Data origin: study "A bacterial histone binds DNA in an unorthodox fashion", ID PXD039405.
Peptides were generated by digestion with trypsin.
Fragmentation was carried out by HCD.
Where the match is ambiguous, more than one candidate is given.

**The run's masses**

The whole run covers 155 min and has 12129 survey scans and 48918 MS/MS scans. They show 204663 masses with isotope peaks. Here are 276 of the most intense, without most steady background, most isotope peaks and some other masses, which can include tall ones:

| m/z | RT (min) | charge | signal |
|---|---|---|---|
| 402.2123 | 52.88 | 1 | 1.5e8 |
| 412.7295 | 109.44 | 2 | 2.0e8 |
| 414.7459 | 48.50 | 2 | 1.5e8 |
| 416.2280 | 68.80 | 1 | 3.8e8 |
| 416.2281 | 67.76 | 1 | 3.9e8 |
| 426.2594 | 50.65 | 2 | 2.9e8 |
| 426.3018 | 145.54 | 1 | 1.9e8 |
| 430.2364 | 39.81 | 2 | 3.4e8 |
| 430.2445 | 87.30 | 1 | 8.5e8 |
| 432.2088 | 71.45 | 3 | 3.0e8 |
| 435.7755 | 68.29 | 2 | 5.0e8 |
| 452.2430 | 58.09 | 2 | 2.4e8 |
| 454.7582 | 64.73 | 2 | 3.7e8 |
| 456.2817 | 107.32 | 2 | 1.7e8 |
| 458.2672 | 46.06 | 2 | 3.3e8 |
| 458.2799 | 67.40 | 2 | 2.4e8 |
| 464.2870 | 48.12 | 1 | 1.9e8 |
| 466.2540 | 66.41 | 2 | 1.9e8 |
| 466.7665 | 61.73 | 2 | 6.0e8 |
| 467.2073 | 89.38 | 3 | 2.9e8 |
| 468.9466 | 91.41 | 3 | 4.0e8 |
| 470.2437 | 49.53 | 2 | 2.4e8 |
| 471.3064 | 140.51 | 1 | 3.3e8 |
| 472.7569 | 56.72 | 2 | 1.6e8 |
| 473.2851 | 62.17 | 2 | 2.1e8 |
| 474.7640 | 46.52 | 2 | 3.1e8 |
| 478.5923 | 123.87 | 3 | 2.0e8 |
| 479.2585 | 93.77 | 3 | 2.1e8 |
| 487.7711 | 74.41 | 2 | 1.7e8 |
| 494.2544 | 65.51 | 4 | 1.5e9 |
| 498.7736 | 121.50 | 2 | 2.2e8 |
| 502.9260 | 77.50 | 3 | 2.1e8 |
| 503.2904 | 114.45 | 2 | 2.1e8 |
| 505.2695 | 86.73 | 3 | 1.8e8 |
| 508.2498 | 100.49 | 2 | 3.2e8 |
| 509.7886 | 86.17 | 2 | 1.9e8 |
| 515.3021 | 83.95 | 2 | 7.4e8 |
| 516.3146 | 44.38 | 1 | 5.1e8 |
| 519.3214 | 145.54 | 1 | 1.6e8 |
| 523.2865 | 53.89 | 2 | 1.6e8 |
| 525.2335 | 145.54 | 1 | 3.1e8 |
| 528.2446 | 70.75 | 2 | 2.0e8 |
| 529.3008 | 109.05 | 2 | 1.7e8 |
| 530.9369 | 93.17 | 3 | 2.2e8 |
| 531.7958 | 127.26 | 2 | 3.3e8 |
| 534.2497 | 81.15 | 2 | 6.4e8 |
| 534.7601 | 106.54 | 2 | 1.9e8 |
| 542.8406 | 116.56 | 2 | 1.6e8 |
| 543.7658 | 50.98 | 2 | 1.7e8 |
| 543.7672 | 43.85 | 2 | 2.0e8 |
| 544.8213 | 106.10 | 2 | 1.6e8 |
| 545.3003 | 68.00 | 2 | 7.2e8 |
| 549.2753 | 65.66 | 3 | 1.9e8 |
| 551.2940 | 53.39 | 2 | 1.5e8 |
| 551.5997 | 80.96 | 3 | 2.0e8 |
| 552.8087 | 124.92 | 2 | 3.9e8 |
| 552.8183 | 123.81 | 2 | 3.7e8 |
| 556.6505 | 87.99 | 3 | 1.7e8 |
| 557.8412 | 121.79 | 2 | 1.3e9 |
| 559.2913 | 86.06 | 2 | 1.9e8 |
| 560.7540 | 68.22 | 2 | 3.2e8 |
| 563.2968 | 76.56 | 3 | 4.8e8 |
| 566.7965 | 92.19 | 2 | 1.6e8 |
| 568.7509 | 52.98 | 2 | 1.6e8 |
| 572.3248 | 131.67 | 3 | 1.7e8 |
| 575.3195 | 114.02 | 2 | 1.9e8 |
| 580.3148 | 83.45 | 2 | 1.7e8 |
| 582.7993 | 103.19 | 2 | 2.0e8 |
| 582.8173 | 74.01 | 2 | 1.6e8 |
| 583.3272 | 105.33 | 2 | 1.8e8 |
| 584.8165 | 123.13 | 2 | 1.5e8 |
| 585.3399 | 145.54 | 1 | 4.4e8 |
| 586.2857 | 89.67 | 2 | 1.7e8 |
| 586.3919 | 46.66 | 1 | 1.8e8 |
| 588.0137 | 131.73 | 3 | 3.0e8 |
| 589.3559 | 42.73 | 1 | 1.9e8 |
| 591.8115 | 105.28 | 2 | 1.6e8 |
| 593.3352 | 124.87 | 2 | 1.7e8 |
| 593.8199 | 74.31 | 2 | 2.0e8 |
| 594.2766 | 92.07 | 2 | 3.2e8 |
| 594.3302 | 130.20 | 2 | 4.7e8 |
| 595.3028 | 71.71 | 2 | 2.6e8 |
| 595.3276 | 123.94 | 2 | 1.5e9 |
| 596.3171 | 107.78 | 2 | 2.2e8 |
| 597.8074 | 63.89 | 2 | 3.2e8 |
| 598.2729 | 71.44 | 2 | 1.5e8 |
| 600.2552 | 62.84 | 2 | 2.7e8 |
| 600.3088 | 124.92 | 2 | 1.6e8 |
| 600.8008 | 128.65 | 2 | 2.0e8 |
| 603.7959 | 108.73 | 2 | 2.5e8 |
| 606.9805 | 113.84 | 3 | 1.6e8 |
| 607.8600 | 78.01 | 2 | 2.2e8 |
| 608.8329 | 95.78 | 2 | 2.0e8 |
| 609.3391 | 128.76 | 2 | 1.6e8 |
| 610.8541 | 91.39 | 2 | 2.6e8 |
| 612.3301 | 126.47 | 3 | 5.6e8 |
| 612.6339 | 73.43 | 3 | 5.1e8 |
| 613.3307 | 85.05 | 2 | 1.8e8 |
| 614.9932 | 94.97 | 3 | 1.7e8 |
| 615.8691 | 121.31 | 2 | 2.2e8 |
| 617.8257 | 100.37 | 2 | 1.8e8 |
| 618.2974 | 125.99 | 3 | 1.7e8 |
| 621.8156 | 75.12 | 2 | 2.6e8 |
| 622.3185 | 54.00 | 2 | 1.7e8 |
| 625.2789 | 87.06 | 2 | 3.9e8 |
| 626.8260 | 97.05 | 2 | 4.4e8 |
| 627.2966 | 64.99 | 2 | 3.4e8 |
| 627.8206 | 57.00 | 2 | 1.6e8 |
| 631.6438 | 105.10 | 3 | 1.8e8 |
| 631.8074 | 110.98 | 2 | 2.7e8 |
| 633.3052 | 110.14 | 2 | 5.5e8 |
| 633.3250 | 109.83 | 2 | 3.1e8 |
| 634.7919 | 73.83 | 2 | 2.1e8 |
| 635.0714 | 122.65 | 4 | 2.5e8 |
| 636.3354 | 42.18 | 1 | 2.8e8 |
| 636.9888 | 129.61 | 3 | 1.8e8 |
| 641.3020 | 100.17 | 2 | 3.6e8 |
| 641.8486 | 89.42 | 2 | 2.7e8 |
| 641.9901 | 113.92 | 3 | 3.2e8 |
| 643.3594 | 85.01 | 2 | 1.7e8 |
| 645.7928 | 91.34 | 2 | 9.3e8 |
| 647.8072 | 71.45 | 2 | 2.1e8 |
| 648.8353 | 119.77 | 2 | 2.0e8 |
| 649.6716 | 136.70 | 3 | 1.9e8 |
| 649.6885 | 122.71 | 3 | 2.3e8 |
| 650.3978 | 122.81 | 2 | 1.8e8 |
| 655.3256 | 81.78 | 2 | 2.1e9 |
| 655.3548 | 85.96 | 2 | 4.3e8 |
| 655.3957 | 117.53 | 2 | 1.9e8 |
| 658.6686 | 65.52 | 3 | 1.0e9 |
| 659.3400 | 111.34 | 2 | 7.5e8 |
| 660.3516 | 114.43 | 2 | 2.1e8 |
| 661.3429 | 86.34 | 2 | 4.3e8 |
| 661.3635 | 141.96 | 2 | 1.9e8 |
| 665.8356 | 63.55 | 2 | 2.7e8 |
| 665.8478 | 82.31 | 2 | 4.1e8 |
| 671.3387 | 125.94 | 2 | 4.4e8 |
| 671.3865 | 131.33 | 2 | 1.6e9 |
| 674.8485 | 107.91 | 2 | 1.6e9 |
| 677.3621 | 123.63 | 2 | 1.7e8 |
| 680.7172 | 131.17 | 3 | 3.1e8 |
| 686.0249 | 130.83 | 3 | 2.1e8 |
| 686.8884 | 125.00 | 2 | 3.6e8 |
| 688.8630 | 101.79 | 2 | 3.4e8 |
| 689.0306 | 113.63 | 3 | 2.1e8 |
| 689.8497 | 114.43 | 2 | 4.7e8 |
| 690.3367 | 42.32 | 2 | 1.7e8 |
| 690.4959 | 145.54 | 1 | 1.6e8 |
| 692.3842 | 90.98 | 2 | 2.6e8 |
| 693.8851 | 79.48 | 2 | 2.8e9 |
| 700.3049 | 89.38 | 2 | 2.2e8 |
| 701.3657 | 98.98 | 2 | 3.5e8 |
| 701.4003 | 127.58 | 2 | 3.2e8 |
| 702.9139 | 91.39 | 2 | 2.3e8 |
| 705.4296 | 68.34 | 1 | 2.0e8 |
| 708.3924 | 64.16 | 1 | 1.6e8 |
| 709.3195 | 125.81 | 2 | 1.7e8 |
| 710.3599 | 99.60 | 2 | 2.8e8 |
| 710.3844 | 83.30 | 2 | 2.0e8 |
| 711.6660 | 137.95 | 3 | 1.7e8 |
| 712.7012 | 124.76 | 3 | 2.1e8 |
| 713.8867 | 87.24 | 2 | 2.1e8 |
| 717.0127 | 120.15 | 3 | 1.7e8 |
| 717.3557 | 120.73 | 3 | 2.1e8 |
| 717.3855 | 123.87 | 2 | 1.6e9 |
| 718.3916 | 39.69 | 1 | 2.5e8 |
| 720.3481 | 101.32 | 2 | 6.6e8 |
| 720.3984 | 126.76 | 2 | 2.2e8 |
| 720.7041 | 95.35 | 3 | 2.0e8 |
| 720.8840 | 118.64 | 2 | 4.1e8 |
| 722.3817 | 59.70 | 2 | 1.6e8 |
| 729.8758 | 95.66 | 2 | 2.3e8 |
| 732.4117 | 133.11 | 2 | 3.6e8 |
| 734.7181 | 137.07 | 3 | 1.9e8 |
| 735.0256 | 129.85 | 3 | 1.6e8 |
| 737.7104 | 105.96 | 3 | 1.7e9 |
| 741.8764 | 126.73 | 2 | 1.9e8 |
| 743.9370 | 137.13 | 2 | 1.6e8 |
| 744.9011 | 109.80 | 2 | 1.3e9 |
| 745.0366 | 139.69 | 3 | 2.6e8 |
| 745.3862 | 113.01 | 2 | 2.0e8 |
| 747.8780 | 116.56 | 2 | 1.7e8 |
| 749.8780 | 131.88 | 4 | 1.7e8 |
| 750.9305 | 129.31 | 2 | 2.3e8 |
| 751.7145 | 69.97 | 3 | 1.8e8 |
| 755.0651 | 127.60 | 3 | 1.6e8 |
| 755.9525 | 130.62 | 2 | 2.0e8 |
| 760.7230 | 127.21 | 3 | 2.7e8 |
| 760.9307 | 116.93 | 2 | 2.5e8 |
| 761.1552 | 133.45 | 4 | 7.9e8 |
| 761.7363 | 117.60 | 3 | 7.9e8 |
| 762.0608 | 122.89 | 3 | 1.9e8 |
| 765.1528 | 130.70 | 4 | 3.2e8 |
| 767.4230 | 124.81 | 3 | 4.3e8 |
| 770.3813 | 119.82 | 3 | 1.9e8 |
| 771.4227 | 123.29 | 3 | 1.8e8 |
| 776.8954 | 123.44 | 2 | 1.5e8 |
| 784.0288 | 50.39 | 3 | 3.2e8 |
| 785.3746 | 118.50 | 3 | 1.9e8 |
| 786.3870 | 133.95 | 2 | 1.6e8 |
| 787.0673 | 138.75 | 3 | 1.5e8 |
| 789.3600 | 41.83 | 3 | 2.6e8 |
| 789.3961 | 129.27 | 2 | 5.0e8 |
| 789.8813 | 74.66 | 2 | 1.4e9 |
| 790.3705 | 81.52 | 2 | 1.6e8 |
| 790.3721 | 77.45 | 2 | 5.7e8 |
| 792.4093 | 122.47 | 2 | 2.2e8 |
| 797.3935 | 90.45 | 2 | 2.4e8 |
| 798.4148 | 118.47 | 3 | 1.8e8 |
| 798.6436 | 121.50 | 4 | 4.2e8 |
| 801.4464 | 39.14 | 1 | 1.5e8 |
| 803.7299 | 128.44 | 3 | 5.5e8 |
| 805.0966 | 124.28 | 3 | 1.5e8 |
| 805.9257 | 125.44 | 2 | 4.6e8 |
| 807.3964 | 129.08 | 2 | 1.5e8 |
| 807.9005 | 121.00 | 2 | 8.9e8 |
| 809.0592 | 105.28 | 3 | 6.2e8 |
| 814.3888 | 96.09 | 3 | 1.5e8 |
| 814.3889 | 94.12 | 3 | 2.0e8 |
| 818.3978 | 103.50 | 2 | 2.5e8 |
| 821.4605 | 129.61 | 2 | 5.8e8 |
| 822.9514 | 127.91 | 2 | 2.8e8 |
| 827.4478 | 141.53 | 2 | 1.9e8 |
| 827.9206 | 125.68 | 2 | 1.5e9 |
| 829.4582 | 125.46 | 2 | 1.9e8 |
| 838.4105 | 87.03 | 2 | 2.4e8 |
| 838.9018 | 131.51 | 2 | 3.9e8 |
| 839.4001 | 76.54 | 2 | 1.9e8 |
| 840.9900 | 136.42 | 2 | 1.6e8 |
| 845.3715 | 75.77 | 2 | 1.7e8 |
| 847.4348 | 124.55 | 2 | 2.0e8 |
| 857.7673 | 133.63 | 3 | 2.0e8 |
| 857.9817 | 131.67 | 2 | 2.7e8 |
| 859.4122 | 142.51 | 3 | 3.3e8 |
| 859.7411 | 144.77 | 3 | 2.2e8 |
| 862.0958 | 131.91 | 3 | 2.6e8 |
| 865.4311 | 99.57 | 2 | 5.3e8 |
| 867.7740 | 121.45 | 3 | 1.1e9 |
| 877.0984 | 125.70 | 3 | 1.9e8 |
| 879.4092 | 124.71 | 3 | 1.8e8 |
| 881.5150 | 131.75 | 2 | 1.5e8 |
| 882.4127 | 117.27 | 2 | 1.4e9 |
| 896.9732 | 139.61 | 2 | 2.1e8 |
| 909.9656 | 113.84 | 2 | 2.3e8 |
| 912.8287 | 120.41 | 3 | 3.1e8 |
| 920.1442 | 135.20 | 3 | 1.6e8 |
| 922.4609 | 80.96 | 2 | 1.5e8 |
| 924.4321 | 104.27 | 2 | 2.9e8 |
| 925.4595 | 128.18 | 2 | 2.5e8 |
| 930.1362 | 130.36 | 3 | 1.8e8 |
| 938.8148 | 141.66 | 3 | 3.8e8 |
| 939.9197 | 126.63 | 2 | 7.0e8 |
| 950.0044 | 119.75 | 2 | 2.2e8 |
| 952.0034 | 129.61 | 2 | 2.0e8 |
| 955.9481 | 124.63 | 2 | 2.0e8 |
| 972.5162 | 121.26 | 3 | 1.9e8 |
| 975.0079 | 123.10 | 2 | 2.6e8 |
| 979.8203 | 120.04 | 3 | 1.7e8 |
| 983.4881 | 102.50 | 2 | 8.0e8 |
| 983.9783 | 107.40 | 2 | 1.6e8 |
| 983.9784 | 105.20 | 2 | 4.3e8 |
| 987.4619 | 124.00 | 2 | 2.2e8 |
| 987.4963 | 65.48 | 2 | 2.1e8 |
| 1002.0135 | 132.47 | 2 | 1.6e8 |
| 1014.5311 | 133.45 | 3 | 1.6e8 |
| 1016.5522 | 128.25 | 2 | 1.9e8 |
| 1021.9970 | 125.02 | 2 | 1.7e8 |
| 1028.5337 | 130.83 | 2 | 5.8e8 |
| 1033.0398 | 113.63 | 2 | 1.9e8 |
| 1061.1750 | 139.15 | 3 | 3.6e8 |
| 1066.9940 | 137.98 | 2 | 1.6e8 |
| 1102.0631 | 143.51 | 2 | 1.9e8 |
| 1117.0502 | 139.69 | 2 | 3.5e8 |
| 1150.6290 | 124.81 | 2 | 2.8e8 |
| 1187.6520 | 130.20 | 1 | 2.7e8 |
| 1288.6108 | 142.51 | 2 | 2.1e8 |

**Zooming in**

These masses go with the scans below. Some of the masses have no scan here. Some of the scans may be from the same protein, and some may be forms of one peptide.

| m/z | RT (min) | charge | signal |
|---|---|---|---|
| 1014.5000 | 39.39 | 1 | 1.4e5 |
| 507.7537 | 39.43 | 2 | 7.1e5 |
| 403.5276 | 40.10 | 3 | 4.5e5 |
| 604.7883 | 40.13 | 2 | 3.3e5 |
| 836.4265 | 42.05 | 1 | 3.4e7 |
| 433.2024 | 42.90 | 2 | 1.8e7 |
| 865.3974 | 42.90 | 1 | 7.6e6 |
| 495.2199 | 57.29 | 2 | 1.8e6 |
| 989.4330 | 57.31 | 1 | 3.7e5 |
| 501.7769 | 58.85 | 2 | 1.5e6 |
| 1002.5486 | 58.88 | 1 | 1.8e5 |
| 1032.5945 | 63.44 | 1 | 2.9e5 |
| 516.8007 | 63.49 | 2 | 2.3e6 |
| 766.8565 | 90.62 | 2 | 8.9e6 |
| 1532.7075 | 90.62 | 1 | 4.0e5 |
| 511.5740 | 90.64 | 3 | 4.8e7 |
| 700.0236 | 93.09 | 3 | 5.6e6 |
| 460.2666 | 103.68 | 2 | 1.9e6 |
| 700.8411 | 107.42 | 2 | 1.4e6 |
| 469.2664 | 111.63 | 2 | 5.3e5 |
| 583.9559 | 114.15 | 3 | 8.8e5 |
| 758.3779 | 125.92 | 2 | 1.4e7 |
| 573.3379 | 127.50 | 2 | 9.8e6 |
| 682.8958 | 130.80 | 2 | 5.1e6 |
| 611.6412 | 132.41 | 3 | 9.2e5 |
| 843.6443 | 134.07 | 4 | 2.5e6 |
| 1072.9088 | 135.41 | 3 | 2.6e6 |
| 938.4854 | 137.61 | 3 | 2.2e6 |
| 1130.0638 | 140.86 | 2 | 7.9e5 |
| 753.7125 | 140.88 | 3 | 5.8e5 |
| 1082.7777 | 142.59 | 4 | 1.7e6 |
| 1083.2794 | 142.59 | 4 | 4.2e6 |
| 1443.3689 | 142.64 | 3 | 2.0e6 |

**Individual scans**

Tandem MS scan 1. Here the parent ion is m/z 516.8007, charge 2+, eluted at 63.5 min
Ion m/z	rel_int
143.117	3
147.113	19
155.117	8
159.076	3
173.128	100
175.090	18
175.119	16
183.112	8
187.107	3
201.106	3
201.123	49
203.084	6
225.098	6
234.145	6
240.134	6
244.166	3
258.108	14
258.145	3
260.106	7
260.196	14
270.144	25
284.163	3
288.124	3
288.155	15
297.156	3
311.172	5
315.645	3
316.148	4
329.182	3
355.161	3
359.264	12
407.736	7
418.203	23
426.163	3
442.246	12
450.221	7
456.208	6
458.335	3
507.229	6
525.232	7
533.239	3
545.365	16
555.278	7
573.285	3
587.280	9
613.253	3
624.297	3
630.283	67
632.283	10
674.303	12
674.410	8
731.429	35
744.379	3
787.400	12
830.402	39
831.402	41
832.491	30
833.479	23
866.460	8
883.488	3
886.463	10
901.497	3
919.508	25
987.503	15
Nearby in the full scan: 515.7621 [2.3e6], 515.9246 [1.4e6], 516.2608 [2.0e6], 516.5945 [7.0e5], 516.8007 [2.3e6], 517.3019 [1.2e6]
Assigned peaks: y1 147.113, y2 260.196, y3 359.264, y4 458.335, y5 545.365, y6 674.410, y7 731.429, y9 919.508, b2 201.123, y8-H2O^2 407.736, y9-H2O 901.497, b2-H2O 183.112, b3-H2O 284.163, a2 173.128, internal-ESV 316.148
Top candidate: LSTGESVVIK (prob. 99%)
Likely also present: AMGAEVTVLSHSESK [z=3] - b2 203.084, y2 234.145, b3 260.106, y4 450.221, y5 587.280, y8 886.463, y9 987.503

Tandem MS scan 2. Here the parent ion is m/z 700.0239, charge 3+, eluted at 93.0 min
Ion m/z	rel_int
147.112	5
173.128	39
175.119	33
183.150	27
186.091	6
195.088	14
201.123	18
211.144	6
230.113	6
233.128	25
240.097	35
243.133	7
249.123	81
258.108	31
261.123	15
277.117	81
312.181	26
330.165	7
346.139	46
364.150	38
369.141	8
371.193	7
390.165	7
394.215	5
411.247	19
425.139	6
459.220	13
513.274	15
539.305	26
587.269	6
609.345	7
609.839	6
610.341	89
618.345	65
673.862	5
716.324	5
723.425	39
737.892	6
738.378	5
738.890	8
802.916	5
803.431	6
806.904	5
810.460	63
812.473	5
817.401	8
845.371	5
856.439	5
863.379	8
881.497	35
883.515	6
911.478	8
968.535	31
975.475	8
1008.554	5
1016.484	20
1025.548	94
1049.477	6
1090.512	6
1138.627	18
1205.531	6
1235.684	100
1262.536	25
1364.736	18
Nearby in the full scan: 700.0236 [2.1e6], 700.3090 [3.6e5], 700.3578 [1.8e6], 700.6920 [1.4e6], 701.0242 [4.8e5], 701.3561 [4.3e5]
Assigned peaks: y1 175.119, y2 312.181, y3 411.247, y4 539.305, y5 610.341, y6 723.425, y7 810.460, y8 881.497, y9 968.535, y10 1025.548, y10^2 513.274, y11 1138.627, y12 1235.684, y12^2 618.345, y13 1364.736, y17^2 911.478, b2 277.117, b3 364.150, b7 863.379, y3-NH3 394.215, y12-H2O^2 609.345, y12-NH3^2 609.839, y13-H2O^2 673.862, y14-H2O^2 737.892, y14-NH3^2 738.378, b3-H2O 346.139, b4-H2O 459.220, b6-H2O 716.324, b7-H2O 845.371, a2 249.123, internal-SI-CO 173.128, internal-PL-CO 183.150, internal-SI 201.123, internal-PL 211.144, internal-EQ-CO 230.113, internal-EQ-H2O 240.097, internal-IE 243.133, internal-EQ 258.108, internal-ESI 330.165, internal-IEQ 371.193
Top candidate: FESIEQEPLGSASIAQVHR (prob. 99%)

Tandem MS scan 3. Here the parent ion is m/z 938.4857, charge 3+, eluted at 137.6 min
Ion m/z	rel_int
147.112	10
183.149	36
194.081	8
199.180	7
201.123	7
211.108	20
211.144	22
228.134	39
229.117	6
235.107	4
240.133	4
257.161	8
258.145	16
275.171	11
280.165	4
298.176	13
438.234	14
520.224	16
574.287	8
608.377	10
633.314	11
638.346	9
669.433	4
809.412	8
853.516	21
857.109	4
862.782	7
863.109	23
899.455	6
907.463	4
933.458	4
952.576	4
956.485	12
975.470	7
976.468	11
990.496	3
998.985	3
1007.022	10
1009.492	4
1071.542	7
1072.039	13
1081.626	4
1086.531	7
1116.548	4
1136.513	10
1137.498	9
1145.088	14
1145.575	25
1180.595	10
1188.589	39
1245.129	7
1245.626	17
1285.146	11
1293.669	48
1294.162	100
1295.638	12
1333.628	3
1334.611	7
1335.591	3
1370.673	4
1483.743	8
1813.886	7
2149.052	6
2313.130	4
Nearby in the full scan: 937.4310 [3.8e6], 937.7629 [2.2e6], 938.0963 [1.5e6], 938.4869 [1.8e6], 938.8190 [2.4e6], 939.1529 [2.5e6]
Assigned peaks: y1 147.112, y2 275.171, y3 438.234, y5 638.346, y7 809.412, y8 956.485, y11 1370.673, y12 1483.743, y17^2 1007.022, y18^2 1071.542, y19^2 1145.088, y21^2 1245.129, y22^2 1293.669, b2 228.134, b21^2 1188.589, y2-H2O 257.161, y2-NH3 258.145, y22-NH3^2 1285.146, b2-NH3 211.108, internal-PLS-H2O 280.165, internal-PLS 298.176, internal-PLSFE 574.287, y18^2+i 1072.039, y21^2+i 1245.626, y22^2+i 1294.162
Top candidate: VQPLSFETVETVLREEFGNSLYQK (prob. 99%)

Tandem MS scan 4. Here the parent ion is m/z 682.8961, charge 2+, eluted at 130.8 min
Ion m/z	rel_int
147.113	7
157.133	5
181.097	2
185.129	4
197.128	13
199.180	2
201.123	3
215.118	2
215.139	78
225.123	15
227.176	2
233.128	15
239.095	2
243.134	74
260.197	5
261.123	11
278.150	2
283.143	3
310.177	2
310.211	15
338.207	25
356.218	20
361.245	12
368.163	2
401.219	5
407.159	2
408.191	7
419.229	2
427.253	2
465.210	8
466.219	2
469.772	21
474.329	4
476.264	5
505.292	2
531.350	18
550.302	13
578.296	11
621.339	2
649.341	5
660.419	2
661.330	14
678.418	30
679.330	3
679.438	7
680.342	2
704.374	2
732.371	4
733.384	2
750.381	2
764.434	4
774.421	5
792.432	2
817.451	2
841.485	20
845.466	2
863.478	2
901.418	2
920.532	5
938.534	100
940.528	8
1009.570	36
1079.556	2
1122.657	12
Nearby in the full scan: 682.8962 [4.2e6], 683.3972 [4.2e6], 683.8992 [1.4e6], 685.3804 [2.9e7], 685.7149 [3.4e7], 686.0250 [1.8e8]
Assigned peaks: y1 147.113, y2 260.197, y3 361.245, y4 474.329, y5 531.350, y6 678.418, y7 841.485, y8 938.534, y8^2 469.772, y9 1009.570, y9^2 505.292, y10 1122.657, b2 243.134, b3 356.218, b4 427.253, y8-H2O 920.532, b2-H2O 225.123, b3-H2O 338.207, a2 215.139, internal-IA-CO 157.133, internal-IA 185.129, internal-LI-CO 199.180, internal-LI 227.176, internal-PY-CO 233.128, internal-PY 261.123, internal-YFG 368.163, internal-PYF 408.191, internal-FGLT 419.229, internal-PYFG 465.210, internal-PYFGL 578.296
Top candidate: ELIAPYFGLTLK (prob. 99%)

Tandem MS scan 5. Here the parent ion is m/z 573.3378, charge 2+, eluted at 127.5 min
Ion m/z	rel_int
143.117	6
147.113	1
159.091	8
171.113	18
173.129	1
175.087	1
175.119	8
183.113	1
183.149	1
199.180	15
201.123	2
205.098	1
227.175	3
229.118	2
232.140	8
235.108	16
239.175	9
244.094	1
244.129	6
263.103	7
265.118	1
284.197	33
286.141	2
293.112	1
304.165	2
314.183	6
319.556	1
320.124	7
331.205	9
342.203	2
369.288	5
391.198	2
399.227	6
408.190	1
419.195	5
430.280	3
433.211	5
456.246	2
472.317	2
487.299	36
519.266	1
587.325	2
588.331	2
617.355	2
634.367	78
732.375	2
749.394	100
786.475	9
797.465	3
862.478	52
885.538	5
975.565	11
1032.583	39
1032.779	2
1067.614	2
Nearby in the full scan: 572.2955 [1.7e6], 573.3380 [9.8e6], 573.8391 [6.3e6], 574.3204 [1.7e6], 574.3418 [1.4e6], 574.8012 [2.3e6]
Assigned peaks: y1 175.119, y2 232.140, y3 331.205, y4 430.280, y5 487.299, y6 634.367, y7 749.394, y8 862.478, y9 975.565, y10 1032.583, b2 171.113, b3 284.197, y3-NH3 314.183, a2 143.117, internal-LI-CO 199.180, internal-ID-CO 201.123, internal-FG 205.098, internal-LI 227.175, internal-ID 229.118, internal-DF-CO 235.108, internal-DF 263.103, internal-FGV 304.165, internal-DFG 320.124, internal-LID 342.203, internal-GLID 399.227, internal-DFGV 419.195, internal-IDFG 433.211
Top candidate: IGLIDFGVVGR (prob. 99%)

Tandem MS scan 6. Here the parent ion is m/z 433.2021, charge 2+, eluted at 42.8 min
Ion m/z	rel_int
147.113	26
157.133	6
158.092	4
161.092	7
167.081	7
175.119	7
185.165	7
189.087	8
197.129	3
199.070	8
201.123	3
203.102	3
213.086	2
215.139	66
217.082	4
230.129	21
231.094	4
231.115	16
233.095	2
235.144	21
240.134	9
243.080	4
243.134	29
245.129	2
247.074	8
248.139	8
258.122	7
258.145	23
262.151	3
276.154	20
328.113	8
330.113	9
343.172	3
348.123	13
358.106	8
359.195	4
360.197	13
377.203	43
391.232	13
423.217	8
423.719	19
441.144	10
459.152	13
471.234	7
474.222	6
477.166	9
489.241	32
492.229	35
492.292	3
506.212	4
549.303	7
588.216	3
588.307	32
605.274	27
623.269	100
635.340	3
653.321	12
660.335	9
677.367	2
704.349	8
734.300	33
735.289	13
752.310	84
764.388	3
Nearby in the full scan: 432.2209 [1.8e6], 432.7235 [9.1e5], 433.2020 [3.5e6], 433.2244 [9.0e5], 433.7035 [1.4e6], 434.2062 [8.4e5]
Assigned peaks: y1 147.113, y2 276.154, y3 377.203, y4 492.229, y5 623.269, y6 752.310, b2 243.134, y2-H2O 258.145, y3-H2O 359.195, y4-H2O 474.222, y6-H2O 734.300, y6-NH3 735.289, a2 215.139, internal-DT-CO 189.087, internal-DT-H2O 199.070, internal-DT 217.082, internal-MD 247.074, internal-MDT-H2O 330.113, internal-MDT 348.123, internal-EMDT 477.166
Top candidate: IEMDTEK (prob. 99%)

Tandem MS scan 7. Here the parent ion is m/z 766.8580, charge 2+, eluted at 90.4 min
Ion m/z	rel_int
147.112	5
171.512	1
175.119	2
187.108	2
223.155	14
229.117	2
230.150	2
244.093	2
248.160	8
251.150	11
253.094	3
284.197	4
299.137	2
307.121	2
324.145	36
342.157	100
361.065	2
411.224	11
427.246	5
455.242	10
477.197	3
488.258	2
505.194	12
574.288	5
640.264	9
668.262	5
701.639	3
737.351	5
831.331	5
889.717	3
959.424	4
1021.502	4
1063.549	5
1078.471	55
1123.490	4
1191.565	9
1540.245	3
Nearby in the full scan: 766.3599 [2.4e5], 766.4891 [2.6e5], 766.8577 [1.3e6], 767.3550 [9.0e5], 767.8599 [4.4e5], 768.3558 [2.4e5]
Assigned peaks: y1 147.112, y2 248.160, y3 411.224, y4 574.288, y5 737.351, y8 1078.471, y9 1191.565, b3 342.157, b4 455.242, b8 959.424, y2-H2O 230.150, b3-H2O 324.145, a4 427.246, internal-HI-CO 223.155, internal-HI 251.150, internal-PEDY 505.194
Top candidate: GFHIPEDYYYTK (prob. 99%)

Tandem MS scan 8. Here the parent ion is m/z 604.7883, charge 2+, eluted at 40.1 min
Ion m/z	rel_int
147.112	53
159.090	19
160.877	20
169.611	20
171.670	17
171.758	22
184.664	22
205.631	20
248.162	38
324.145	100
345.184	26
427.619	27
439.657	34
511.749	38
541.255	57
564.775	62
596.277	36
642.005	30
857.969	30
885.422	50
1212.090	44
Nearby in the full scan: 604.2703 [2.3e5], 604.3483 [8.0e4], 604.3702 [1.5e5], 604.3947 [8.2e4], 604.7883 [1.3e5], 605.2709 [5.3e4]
Assigned peaks: y1 147.112, y2 248.162, y7 885.422, y8^2 511.749, b2 324.145, parent-NH3^2 596.277, imm(W) 159.090
Top candidate: WHIHEEETK (prob. 98%)

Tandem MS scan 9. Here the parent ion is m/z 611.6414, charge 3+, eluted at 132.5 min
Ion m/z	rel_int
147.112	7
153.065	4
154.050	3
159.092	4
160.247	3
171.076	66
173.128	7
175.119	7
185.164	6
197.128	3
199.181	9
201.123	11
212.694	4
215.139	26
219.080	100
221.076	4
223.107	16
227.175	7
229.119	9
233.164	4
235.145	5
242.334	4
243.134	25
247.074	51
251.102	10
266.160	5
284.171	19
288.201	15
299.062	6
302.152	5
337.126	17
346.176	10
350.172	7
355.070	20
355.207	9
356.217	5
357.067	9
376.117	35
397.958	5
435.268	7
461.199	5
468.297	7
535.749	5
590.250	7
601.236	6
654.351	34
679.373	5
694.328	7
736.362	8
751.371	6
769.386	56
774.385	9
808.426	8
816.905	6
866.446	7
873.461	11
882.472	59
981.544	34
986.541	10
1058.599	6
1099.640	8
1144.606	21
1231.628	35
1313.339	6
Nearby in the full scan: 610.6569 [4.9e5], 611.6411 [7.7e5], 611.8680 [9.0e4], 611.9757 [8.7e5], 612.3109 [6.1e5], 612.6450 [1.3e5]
Assigned peaks: y1 147.112, y2 284.171, y3 355.207, y4 468.297, y6 654.351, y7 769.386, y8 882.472, y9 981.544, y10 1144.606, y11 1231.628, b2 247.074, b3 376.117, y2-H2O 266.160, y7-H2O 751.371, a2 219.080, internal-IS-CO 173.128, internal-II-CO 199.181, internal-IS 201.123, internal-EI-CO 215.139, internal-SY-CO 223.107, internal-II 227.175, internal-ID 229.119, internal-EI 243.134, internal-SY 251.102, internal-SYV 350.172, internal-EII 356.217
Top candidate: DMEIISYVIDGELAHK (prob. 99%)

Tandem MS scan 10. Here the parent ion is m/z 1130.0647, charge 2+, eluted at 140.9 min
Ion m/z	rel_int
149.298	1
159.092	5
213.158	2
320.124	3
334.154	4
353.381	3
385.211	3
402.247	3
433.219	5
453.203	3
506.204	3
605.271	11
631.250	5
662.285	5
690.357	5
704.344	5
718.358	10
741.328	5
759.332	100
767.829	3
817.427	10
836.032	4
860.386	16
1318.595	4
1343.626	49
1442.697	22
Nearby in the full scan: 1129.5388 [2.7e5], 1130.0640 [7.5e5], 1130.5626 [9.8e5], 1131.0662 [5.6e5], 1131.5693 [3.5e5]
Assigned peaks: y5 662.285, y6 759.332, y7 860.386, y11 1343.626, y12 1442.697, b2 213.158, b4 385.211, b6 718.358, b7 817.427, y6-H2O 741.328, internal-GDF 320.124, internal-FW 334.154, internal-PPEE 453.203, internal-GDFW 506.204, imm(W) 159.092
Top candidate: LVGDFWVVPSWLTPPEEC(+57.02)K (prob. 90%)

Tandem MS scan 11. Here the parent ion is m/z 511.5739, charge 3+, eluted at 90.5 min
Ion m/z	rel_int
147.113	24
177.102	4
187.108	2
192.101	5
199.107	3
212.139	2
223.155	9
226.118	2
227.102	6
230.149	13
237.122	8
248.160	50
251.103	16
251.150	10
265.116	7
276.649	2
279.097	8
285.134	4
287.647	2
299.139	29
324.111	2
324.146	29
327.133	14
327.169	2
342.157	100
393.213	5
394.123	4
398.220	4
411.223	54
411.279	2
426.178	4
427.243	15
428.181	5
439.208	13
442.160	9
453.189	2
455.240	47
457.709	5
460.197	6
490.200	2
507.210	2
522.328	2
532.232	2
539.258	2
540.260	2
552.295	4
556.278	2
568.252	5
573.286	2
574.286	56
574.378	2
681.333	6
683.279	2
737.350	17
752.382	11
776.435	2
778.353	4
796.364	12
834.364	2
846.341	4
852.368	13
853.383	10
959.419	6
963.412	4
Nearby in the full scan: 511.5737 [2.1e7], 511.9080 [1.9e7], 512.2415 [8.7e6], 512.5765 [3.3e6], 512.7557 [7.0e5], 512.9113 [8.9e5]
The same neutral mass as scan 7, at another charge and at about the same time. The peaks in common include scan 7's b3, b4, b8, y1, y2, y3, y4 and y5.
Assigned peaks: y1 147.113, y2 248.160, y3 411.223, y4 574.286, y4^2 287.647, y5 737.350, y6 852.368, b3 342.157, b4 455.240, b5 552.295, b5^2 276.649, b6 681.333, b7 796.364, b8 959.419, y2-H2O 230.149, y3-H2O 393.213, y4-H2O 556.278, y6-H2O 834.364, y7-H2O 963.412, b3-H2O 324.146, b7-H2O 778.353, a2 177.102, a4 427.243, internal-PE-CO 199.107, internal-HI-CO 223.155, internal-PE 227.102, internal-YT-CO 237.122, internal-DY-CO 251.103, internal-HI 251.150, internal-YT 265.116, internal-DY 279.097, internal-FH 285.134, internal-YY-CO 299.139, internal-YY 327.133, internal-FHI 398.220, internal-YYT 428.181, internal-DYY 442.160, internal-YYY 490.200
Top candidate: GFHIPEDYYYTK (prob. 99%)

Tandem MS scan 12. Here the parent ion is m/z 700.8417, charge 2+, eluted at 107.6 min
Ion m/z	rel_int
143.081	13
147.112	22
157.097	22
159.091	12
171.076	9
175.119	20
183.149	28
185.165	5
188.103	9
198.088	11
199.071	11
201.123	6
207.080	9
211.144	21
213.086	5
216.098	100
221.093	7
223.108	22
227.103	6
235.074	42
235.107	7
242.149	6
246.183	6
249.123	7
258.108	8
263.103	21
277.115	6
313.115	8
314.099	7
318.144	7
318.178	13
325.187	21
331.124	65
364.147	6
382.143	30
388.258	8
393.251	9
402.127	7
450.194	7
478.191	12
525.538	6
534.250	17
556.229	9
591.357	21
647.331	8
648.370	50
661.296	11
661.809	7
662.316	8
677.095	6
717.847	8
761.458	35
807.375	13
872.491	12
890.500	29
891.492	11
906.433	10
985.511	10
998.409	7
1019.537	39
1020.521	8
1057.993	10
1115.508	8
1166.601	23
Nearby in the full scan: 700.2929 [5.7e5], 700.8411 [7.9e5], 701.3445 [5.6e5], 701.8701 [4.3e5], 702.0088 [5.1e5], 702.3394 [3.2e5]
Assigned peaks: y1 147.112, y2 246.183, y3 393.251, y5 591.357, y6 648.370, y7 761.458, y8 890.500, y9 1019.537, y10 1166.601, b2 235.074, b3 382.143, y8-H2O 872.491, b2-CH4SO 171.076, b3-CH4SO 318.144, a2 207.080
Top candidate: M(+15.99)SFEELGPTFVK (prob. 99%)

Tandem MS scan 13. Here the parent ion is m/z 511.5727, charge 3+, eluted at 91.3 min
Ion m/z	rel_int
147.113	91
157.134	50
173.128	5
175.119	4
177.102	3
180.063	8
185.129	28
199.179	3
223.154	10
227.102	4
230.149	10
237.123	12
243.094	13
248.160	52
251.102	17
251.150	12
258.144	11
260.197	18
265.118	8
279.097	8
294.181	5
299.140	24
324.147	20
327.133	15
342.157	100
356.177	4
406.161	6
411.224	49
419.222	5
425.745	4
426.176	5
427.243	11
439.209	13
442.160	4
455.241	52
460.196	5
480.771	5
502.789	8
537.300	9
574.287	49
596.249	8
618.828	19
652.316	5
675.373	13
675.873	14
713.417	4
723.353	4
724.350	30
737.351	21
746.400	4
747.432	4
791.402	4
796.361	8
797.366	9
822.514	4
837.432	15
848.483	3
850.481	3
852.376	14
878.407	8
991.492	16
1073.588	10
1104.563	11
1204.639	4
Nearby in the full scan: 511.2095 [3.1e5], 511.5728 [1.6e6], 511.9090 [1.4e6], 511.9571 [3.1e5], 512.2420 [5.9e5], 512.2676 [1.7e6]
Same precursor as scan 11. The peaks in common include scan 11's b4, b7, y1, y2, y3, y4, y5 and y6.
Assigned peaks: y1 147.113, y2 248.160, y3 411.224, y4 574.287, y5 737.351, y6 852.376, b3 342.157, b4 455.241, b7 796.361, y2-H2O 230.149, b3-H2O 324.147, a2 177.102, a4 427.243, internal-HI-CO 223.154, internal-PE 227.102, internal-YT-CO 237.123, internal-DY-CO 251.102, internal-HI 251.150, internal-YT 265.118, internal-DY 279.097, internal-YY-CO 299.140, internal-YY 327.133, internal-DYY 442.160, b7+i 797.366
Top candidate: GFHIPEDYYYTK (prob. 99%)

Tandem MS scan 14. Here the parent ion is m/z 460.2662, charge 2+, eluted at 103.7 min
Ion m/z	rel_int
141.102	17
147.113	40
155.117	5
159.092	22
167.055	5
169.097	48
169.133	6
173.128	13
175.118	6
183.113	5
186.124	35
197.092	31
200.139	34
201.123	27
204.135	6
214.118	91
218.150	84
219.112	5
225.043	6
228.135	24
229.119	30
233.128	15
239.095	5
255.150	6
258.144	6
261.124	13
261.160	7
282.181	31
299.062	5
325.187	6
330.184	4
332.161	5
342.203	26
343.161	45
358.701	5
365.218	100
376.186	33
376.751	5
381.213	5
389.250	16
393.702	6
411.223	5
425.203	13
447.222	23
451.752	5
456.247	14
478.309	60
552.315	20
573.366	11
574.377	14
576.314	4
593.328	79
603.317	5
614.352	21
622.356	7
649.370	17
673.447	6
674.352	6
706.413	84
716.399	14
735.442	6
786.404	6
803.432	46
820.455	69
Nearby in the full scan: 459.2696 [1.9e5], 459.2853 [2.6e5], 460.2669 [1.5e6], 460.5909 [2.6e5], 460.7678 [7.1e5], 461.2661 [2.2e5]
Assigned peaks: y1 147.113, y2 218.150, y3 365.218, y5 593.328, y6 706.413, y7 820.455, b2 214.118, y2-H2O 200.139, y2-NH3 201.123, y7-NH3 803.432, b2-NH3 197.092, b4-NH3 425.203, a2 186.124, parent-NH3^2 451.752, internal-FA 219.112, internal-NI 228.135, internal-ID 229.119, internal-IF 261.160, internal-IDI 342.203, internal-NID 343.161, internal-DIF 376.186, internal-DIFA 447.222, internal-NIDI 456.247
Top candidate: VNIDIFAK (prob. 70%); VNIDLFAK (prob. 25%)

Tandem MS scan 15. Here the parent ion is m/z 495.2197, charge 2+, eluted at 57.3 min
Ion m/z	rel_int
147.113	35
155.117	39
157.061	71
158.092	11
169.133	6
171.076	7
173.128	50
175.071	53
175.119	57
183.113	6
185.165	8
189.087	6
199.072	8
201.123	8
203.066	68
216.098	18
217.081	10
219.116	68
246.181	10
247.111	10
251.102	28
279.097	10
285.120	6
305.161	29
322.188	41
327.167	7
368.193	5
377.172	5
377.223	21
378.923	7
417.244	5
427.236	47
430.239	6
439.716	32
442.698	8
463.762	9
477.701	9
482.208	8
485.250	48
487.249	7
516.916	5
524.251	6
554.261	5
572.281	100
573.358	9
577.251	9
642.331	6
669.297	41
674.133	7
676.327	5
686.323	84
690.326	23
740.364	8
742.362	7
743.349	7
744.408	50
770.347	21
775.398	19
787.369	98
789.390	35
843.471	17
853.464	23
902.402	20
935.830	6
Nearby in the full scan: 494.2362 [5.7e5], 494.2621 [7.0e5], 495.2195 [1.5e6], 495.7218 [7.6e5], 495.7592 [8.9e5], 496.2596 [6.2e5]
Assigned peaks: y1 175.119, y2 322.188, y3 485.250, y4 572.281, y5 686.323, y6 787.369, y7 902.402, b2 203.066, y1-NH3 158.092, y2-NH3 305.161, y5-NH3 669.297, y6-NH3 770.347, y7-H2O^2 442.698, a2 175.071, internal-DT-CO 189.087, internal-DT-H2O 199.072, internal-TN 216.098, internal-DT 217.081, internal-SY 251.102
Top candidate: SDTNSYFR (prob. 99%)

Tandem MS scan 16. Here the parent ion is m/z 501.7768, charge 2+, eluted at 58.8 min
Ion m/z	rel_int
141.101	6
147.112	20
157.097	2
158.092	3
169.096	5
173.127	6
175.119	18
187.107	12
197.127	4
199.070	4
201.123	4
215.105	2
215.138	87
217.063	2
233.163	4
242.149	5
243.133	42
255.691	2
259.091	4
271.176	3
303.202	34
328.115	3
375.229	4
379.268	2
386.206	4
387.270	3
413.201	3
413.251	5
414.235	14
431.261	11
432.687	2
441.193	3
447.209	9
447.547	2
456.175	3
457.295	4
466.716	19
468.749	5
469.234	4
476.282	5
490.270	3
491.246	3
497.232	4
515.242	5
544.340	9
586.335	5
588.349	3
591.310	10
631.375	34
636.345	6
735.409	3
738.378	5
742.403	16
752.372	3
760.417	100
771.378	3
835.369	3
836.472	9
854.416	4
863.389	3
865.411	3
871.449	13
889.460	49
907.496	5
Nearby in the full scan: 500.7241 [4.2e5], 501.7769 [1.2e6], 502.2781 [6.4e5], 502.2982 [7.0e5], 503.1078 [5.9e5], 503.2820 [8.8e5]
Assigned peaks: y1 147.112, y3 303.202, y4 431.261, y5 544.340, y6 631.375, y7 760.417, y8 889.460, b2 243.133, y4-H2O 413.251, y4-NH3 414.235, y7-H2O 742.403, y8-H2O 871.449, b4-H2O 441.193, a2 215.138, internal-GV 157.097, internal-SL-CO 173.127, internal-SL 201.123, internal-LQ 242.149, internal-EE 259.091
Top candidate: LEESLQGVK (prob. 99%)

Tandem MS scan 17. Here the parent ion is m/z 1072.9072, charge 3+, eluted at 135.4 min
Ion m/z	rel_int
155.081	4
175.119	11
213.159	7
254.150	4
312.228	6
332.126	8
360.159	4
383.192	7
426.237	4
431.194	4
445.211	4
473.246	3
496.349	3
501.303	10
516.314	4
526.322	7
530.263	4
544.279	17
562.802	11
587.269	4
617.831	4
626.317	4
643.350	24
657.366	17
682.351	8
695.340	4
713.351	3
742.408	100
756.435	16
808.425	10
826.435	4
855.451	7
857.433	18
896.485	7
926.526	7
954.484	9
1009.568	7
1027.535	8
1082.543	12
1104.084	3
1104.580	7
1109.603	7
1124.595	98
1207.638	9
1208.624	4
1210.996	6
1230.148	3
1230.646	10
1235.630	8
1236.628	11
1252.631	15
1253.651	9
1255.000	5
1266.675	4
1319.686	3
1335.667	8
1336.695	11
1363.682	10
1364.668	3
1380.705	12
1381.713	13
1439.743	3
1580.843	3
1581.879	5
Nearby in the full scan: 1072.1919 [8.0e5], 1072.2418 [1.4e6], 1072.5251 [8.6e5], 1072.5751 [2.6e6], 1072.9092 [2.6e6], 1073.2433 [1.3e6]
Assigned peaks: y1 175.119, y4 516.314, y6 742.408, y7 857.433, y9 1027.535, y10 1124.595, y10^2 562.802, y11 1252.631, y12 1380.705, y14 1580.843, y15^2 826.435, y23^2 1230.148, b2 213.159, b3 312.228, b6 643.350, b7 756.435, b10 1009.568, y11-NH3 1235.630, y11-H2O^2 617.831, y12-NH3 1363.682, y12-NH3^2 682.351, internal-PG 155.081, internal-PGV 254.150, internal-MEA 332.126, internal-VME 360.159, internal-PGID 383.192, internal-PLSQ 426.237, internal-VMEA 431.194, internal-MEAL 445.211, internal-PLSQEA 626.317, y23^2+i 1230.646, y11-NH3+i 1236.628, y12+i 1381.713
Top candidate: VLVMEALPGVPLSQEASLQQPGIDPEEVIR picked at isotope +2 (prob. 98%)

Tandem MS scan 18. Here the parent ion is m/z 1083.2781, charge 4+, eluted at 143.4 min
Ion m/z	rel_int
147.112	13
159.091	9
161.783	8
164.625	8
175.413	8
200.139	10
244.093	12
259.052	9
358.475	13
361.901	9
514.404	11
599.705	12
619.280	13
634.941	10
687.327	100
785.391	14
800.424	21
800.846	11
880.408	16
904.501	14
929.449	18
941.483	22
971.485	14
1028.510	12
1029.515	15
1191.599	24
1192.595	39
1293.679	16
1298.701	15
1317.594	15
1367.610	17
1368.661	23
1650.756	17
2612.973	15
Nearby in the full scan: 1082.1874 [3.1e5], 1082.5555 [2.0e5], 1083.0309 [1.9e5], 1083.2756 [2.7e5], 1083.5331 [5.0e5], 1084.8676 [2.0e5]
Assigned peaks: y1 147.112, y6 687.327, y7 800.424, y8 929.449, y9 1028.510, y10 1191.599, b7 880.408, b14 1650.756, b24-NH3^2 1368.661, internal-EN 244.093, imm(W) 159.091, y9+i 1029.515, y10+i 1192.595
Top candidate: EHEWAQVDENIVTVGITEFAQDQLGEVVYVELPEEGQK picked at isotope +2 (prob. 55%)

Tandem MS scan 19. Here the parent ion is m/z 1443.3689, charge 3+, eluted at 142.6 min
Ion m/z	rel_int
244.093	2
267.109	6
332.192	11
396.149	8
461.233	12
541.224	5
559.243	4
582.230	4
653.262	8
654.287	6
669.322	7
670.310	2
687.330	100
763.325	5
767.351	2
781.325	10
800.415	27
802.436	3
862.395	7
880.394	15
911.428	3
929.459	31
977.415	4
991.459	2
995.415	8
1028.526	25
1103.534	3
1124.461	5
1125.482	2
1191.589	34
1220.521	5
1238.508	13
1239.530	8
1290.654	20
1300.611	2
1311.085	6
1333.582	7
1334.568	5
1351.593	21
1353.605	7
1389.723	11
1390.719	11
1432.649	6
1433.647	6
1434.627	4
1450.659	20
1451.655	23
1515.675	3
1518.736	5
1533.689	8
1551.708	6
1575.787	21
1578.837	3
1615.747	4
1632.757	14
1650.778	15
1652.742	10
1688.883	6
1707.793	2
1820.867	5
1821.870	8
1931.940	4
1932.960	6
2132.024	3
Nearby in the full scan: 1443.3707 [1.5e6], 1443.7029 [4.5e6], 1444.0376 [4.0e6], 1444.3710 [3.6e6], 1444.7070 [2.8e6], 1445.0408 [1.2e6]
Assigned peaks: y3 332.192, y4 461.233, y6 687.330, y7 800.415, y8 929.459, y9 1028.526, y10 1191.589, y11 1290.654, y12 1389.723, y14 1575.787, y15 1688.883, y17 1931.940, b2 267.109, b3 396.149, b4 582.230, b5 653.262, b6 781.325, b7 880.394, b8 995.415, b9 1124.461, b10 1238.508, b11 1351.593, b12 1450.659, b13 1551.708, b14 1650.778, b15 1707.793, b16 1820.867, y6-H2O 669.322, y6-NH3 670.310, b8-H2O 977.415, b11-H2O 1333.582, b11-NH3 1334.568, b12-H2O 1432.649, b12-NH3 1433.647, b13-H2O 1533.689, b13-H2O^2 767.351, b14-H2O 1632.757, internal-EN 244.093, internal-PEEGQ 541.224, y12+i 1390.719, b12+i 1451.655, b16+i 1821.870
Top candidate: EHEWAQVDENIVTVGITEFAQDQLGEVVYVELPEEGQK (prob. 99%)

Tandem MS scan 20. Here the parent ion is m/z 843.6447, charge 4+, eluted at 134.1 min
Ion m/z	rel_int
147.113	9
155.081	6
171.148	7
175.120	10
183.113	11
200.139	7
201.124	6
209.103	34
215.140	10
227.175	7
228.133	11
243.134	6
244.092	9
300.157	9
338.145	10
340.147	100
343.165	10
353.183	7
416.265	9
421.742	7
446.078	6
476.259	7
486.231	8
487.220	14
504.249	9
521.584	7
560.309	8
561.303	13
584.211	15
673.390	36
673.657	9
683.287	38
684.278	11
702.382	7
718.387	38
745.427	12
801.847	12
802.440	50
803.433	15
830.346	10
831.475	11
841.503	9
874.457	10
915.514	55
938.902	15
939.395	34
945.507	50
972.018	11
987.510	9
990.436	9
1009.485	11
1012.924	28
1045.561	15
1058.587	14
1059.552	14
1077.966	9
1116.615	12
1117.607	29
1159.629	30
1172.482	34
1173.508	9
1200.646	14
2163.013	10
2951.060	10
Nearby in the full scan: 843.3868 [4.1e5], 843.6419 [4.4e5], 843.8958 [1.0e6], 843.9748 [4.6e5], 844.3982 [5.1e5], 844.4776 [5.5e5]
Assigned peaks: y1 147.113, y5 560.309, y6 673.390, y7 802.440, y8 915.514, y11 1200.646, b2 209.103, b3 338.145, b5 584.211, b6 683.287, b7 830.346, b13^2 801.847, b15^2 939.395, b16^2 1012.924, b19^2 1172.482, internal-EGI 300.157
Top candidate: AHEMDVFFNERPEC(+57.02)N(+0.98)FFDGLLELNEGIK (prob. 45%); AHEMDVFFNERPEC(+57.02)NFFDGLLELNEGIK picked at isotope +1 (prob. 35%); AHEMDVFFN(+0.98)ERPEC(+57.02)NFFDGLLELNEGIK (prob. 5%)

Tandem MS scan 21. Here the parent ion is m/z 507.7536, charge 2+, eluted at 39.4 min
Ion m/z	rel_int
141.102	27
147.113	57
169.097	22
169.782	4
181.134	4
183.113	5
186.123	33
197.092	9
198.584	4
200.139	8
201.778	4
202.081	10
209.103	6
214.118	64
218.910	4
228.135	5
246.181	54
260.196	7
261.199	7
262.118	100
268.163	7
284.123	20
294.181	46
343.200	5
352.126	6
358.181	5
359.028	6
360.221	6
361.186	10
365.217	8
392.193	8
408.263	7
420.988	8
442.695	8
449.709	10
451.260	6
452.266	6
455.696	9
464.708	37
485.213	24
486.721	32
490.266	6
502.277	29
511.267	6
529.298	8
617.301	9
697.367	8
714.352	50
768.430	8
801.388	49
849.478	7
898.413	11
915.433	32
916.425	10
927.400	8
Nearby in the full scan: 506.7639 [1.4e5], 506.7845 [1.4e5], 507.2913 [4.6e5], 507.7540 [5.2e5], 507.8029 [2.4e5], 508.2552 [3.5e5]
Assigned peaks: y1 147.113, y2 294.181, y3 365.217, y4 502.277, y5 617.301, y6 714.352, y7 801.388, y8 915.433, b2 214.118, y7-H2O^2 392.193, y8-NH3^2 449.709, b2-NH3 197.092, b3-NH3 284.123, a2 186.123, internal-NS 202.081, internal-HA 209.103
Top candidate: VNSPDHAFK (prob. 99%)

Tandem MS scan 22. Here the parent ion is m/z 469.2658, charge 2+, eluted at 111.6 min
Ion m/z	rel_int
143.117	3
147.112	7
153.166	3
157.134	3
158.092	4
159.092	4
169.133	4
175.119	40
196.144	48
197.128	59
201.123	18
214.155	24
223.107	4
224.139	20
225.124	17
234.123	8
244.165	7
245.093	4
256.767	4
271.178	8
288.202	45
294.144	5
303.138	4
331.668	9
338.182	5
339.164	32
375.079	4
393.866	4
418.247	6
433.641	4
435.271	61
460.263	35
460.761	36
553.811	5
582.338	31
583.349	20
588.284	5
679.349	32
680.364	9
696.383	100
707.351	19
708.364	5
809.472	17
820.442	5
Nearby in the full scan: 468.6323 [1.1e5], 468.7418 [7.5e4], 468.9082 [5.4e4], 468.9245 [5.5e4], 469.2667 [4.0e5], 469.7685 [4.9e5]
Assigned peaks: y1 175.119, y2 288.202, y3 435.271, y4 582.338, y5 696.383, y6 809.472, y1-NH3 158.092, y2-NH3 271.178, y3-NH3 418.247, y5-NH3 679.349, b2-H2O 224.139, b2-NH3 225.124, b3-H2O 338.182, b3-NH3 339.164, a2 214.155, parent-H2O^2 460.263, parent-H2O^2+i 460.761
Top candidate: QLNFFLR (prob. 99%)

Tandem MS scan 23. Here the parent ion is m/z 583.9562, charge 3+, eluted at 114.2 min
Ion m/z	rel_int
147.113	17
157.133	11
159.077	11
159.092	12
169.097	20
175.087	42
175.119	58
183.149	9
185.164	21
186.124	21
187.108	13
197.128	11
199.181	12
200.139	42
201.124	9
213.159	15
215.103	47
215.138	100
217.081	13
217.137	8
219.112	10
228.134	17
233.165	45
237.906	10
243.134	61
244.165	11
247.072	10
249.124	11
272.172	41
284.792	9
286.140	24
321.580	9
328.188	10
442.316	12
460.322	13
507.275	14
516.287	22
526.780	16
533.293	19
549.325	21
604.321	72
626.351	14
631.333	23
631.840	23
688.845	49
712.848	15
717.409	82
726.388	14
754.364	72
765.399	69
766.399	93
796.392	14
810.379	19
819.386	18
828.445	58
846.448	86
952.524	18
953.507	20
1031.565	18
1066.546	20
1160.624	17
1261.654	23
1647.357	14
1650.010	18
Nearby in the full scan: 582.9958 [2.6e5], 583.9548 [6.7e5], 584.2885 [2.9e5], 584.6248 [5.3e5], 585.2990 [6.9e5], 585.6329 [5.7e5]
Compared with scan 6, this peptide measures about 884.46 Da heavier. The peaks in common include scan 6's b2. Shifted by that mass: that scan's y1 to 1031.565 (y8 here), y3 to 1261.654 (y10 here).
Assigned peaks: y1 175.119, y5 604.321, y6 717.409, y7 846.448, y8 1031.565, y8^2 516.287, y10 1261.654, y10^2 631.333, y11^2 688.845, y12^2 754.364, b2 243.134, y7-H2O 828.445, y13-NH3^2 810.379, a2 215.138, internal-NL-CO 200.139, internal-DT 217.081, internal-NL 228.134, y10^2+i 631.840
Top candidate: IEMDTEK(+57.02)ELANLMR (prob. 90%)

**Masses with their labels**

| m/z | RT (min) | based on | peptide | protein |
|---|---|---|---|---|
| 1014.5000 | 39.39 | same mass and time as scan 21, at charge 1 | VNSPDHAFK | aarF |
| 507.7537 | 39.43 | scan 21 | VNSPDHAFK | aarF |
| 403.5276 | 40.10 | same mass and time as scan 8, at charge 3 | WHIHEEETK | prmA |
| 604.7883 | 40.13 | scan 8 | WHIHEEETK | prmA |
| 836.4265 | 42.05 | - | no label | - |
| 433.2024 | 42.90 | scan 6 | IEMDTEK | gcvH |
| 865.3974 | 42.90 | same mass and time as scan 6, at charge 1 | IEMDTEK | gcvH |
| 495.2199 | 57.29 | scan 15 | SDTNSYFR | prmA |
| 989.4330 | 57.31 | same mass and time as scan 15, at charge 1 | SDTNSYFR | prmA |
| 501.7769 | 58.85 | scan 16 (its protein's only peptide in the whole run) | LEESLQGVK | Uncharacterized protein (Q6MLX0) (rests on one peptide) |
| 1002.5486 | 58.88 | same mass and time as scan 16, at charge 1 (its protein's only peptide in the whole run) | LEESLQGVK | Uncharacterized protein (Q6MLX0) (rests on one peptide) |
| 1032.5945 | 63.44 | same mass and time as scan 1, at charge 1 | LSTGESVVIK | aarF |
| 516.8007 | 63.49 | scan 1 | LSTGESVVIK | aarF |
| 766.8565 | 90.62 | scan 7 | GFHIPEDYYYTK | gcvH |
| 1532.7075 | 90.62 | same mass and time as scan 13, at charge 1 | GFHIPEDYYYTK | gcvH |
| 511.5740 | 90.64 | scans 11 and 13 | GFHIPEDYYYTK | gcvH |
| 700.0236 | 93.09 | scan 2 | FESIEQEPLGSASIAQVHR | aarF |
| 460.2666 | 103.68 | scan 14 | VNIDIFAK (I or L uncertain) | aarF |
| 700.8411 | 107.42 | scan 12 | M(+15.99)SFEELGPTFVK | aarF |
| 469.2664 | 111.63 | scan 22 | QLNFFLR | aarF |
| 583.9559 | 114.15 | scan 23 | IEMDTEK(+57.02)ELANLMR | gcvH |
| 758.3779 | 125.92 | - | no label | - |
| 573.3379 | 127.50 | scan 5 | IGLIDFGVVGR | aarF |
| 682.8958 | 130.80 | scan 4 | ELIAPYFGLTLK | aarF |
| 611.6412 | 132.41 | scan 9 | DMEIISYVIDGELAHK | yhhW |
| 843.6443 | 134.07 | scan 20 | AHEMDVFFNERPEC(+57.02)N(+0.98)FFDGLLELNEGIK (uncertain) | prmA |
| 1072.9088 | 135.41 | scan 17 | VLVMEALPGVPLSQEASLQQPGIDPEEVIR picked at isotope +2 | aarF |
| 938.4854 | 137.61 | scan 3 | VQPLSFETVETVLREEFGNSLYQK | aarF |
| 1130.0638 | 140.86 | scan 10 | LVGDFWVVPSWLTPPEEC(+57.02)K | prmA |
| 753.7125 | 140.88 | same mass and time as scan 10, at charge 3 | LVGDFWVVPSWLTPPEEC(+57.02)K | prmA |
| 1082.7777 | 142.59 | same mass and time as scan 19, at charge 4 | EHEWAQVDENIVTVGITEFAQDQLGEVVYVELPEEGQK | gcvH |
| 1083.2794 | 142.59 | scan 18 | EHEWAQVDENIVTVGITEFAQDQLGEVVYVELPEEGQK picked at isotope +2 (uncertain) | gcvH, if the peptide is right |
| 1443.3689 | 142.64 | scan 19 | EHEWAQVDENIVTVGITEFAQDQLGEVVYVELPEEGQK | gcvH |

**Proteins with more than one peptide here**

- Scans 1, 2, 3, 4, 5, 12, 14, 17, 21 and 22: 10 peptides of Gene product involved in ubiquinone production (aarF, Q6MQN8). These scans cover residues 18-29, 56-98, 101-110, 197-226, 259-269, 307-314, 318-329, 420-426 and 428-436 of its 510 residues.
- Scans 6, 7, 11, 13, 19 and 23: 4 peptides of Glycine cleavage system H protein (gcvH, A0A1Z3NBC6). These scans cover residues 2-51 and 105-118 of its 129 residues. Scan 18 may belong here too.
- Scans 8, 10, 15 and 20: 4 peptides of Ribosomal protein L11 methyltransferase (prmA, Q6MI97). These scans cover residues 2-9, 57-93 and 108-126 of its 299 residues.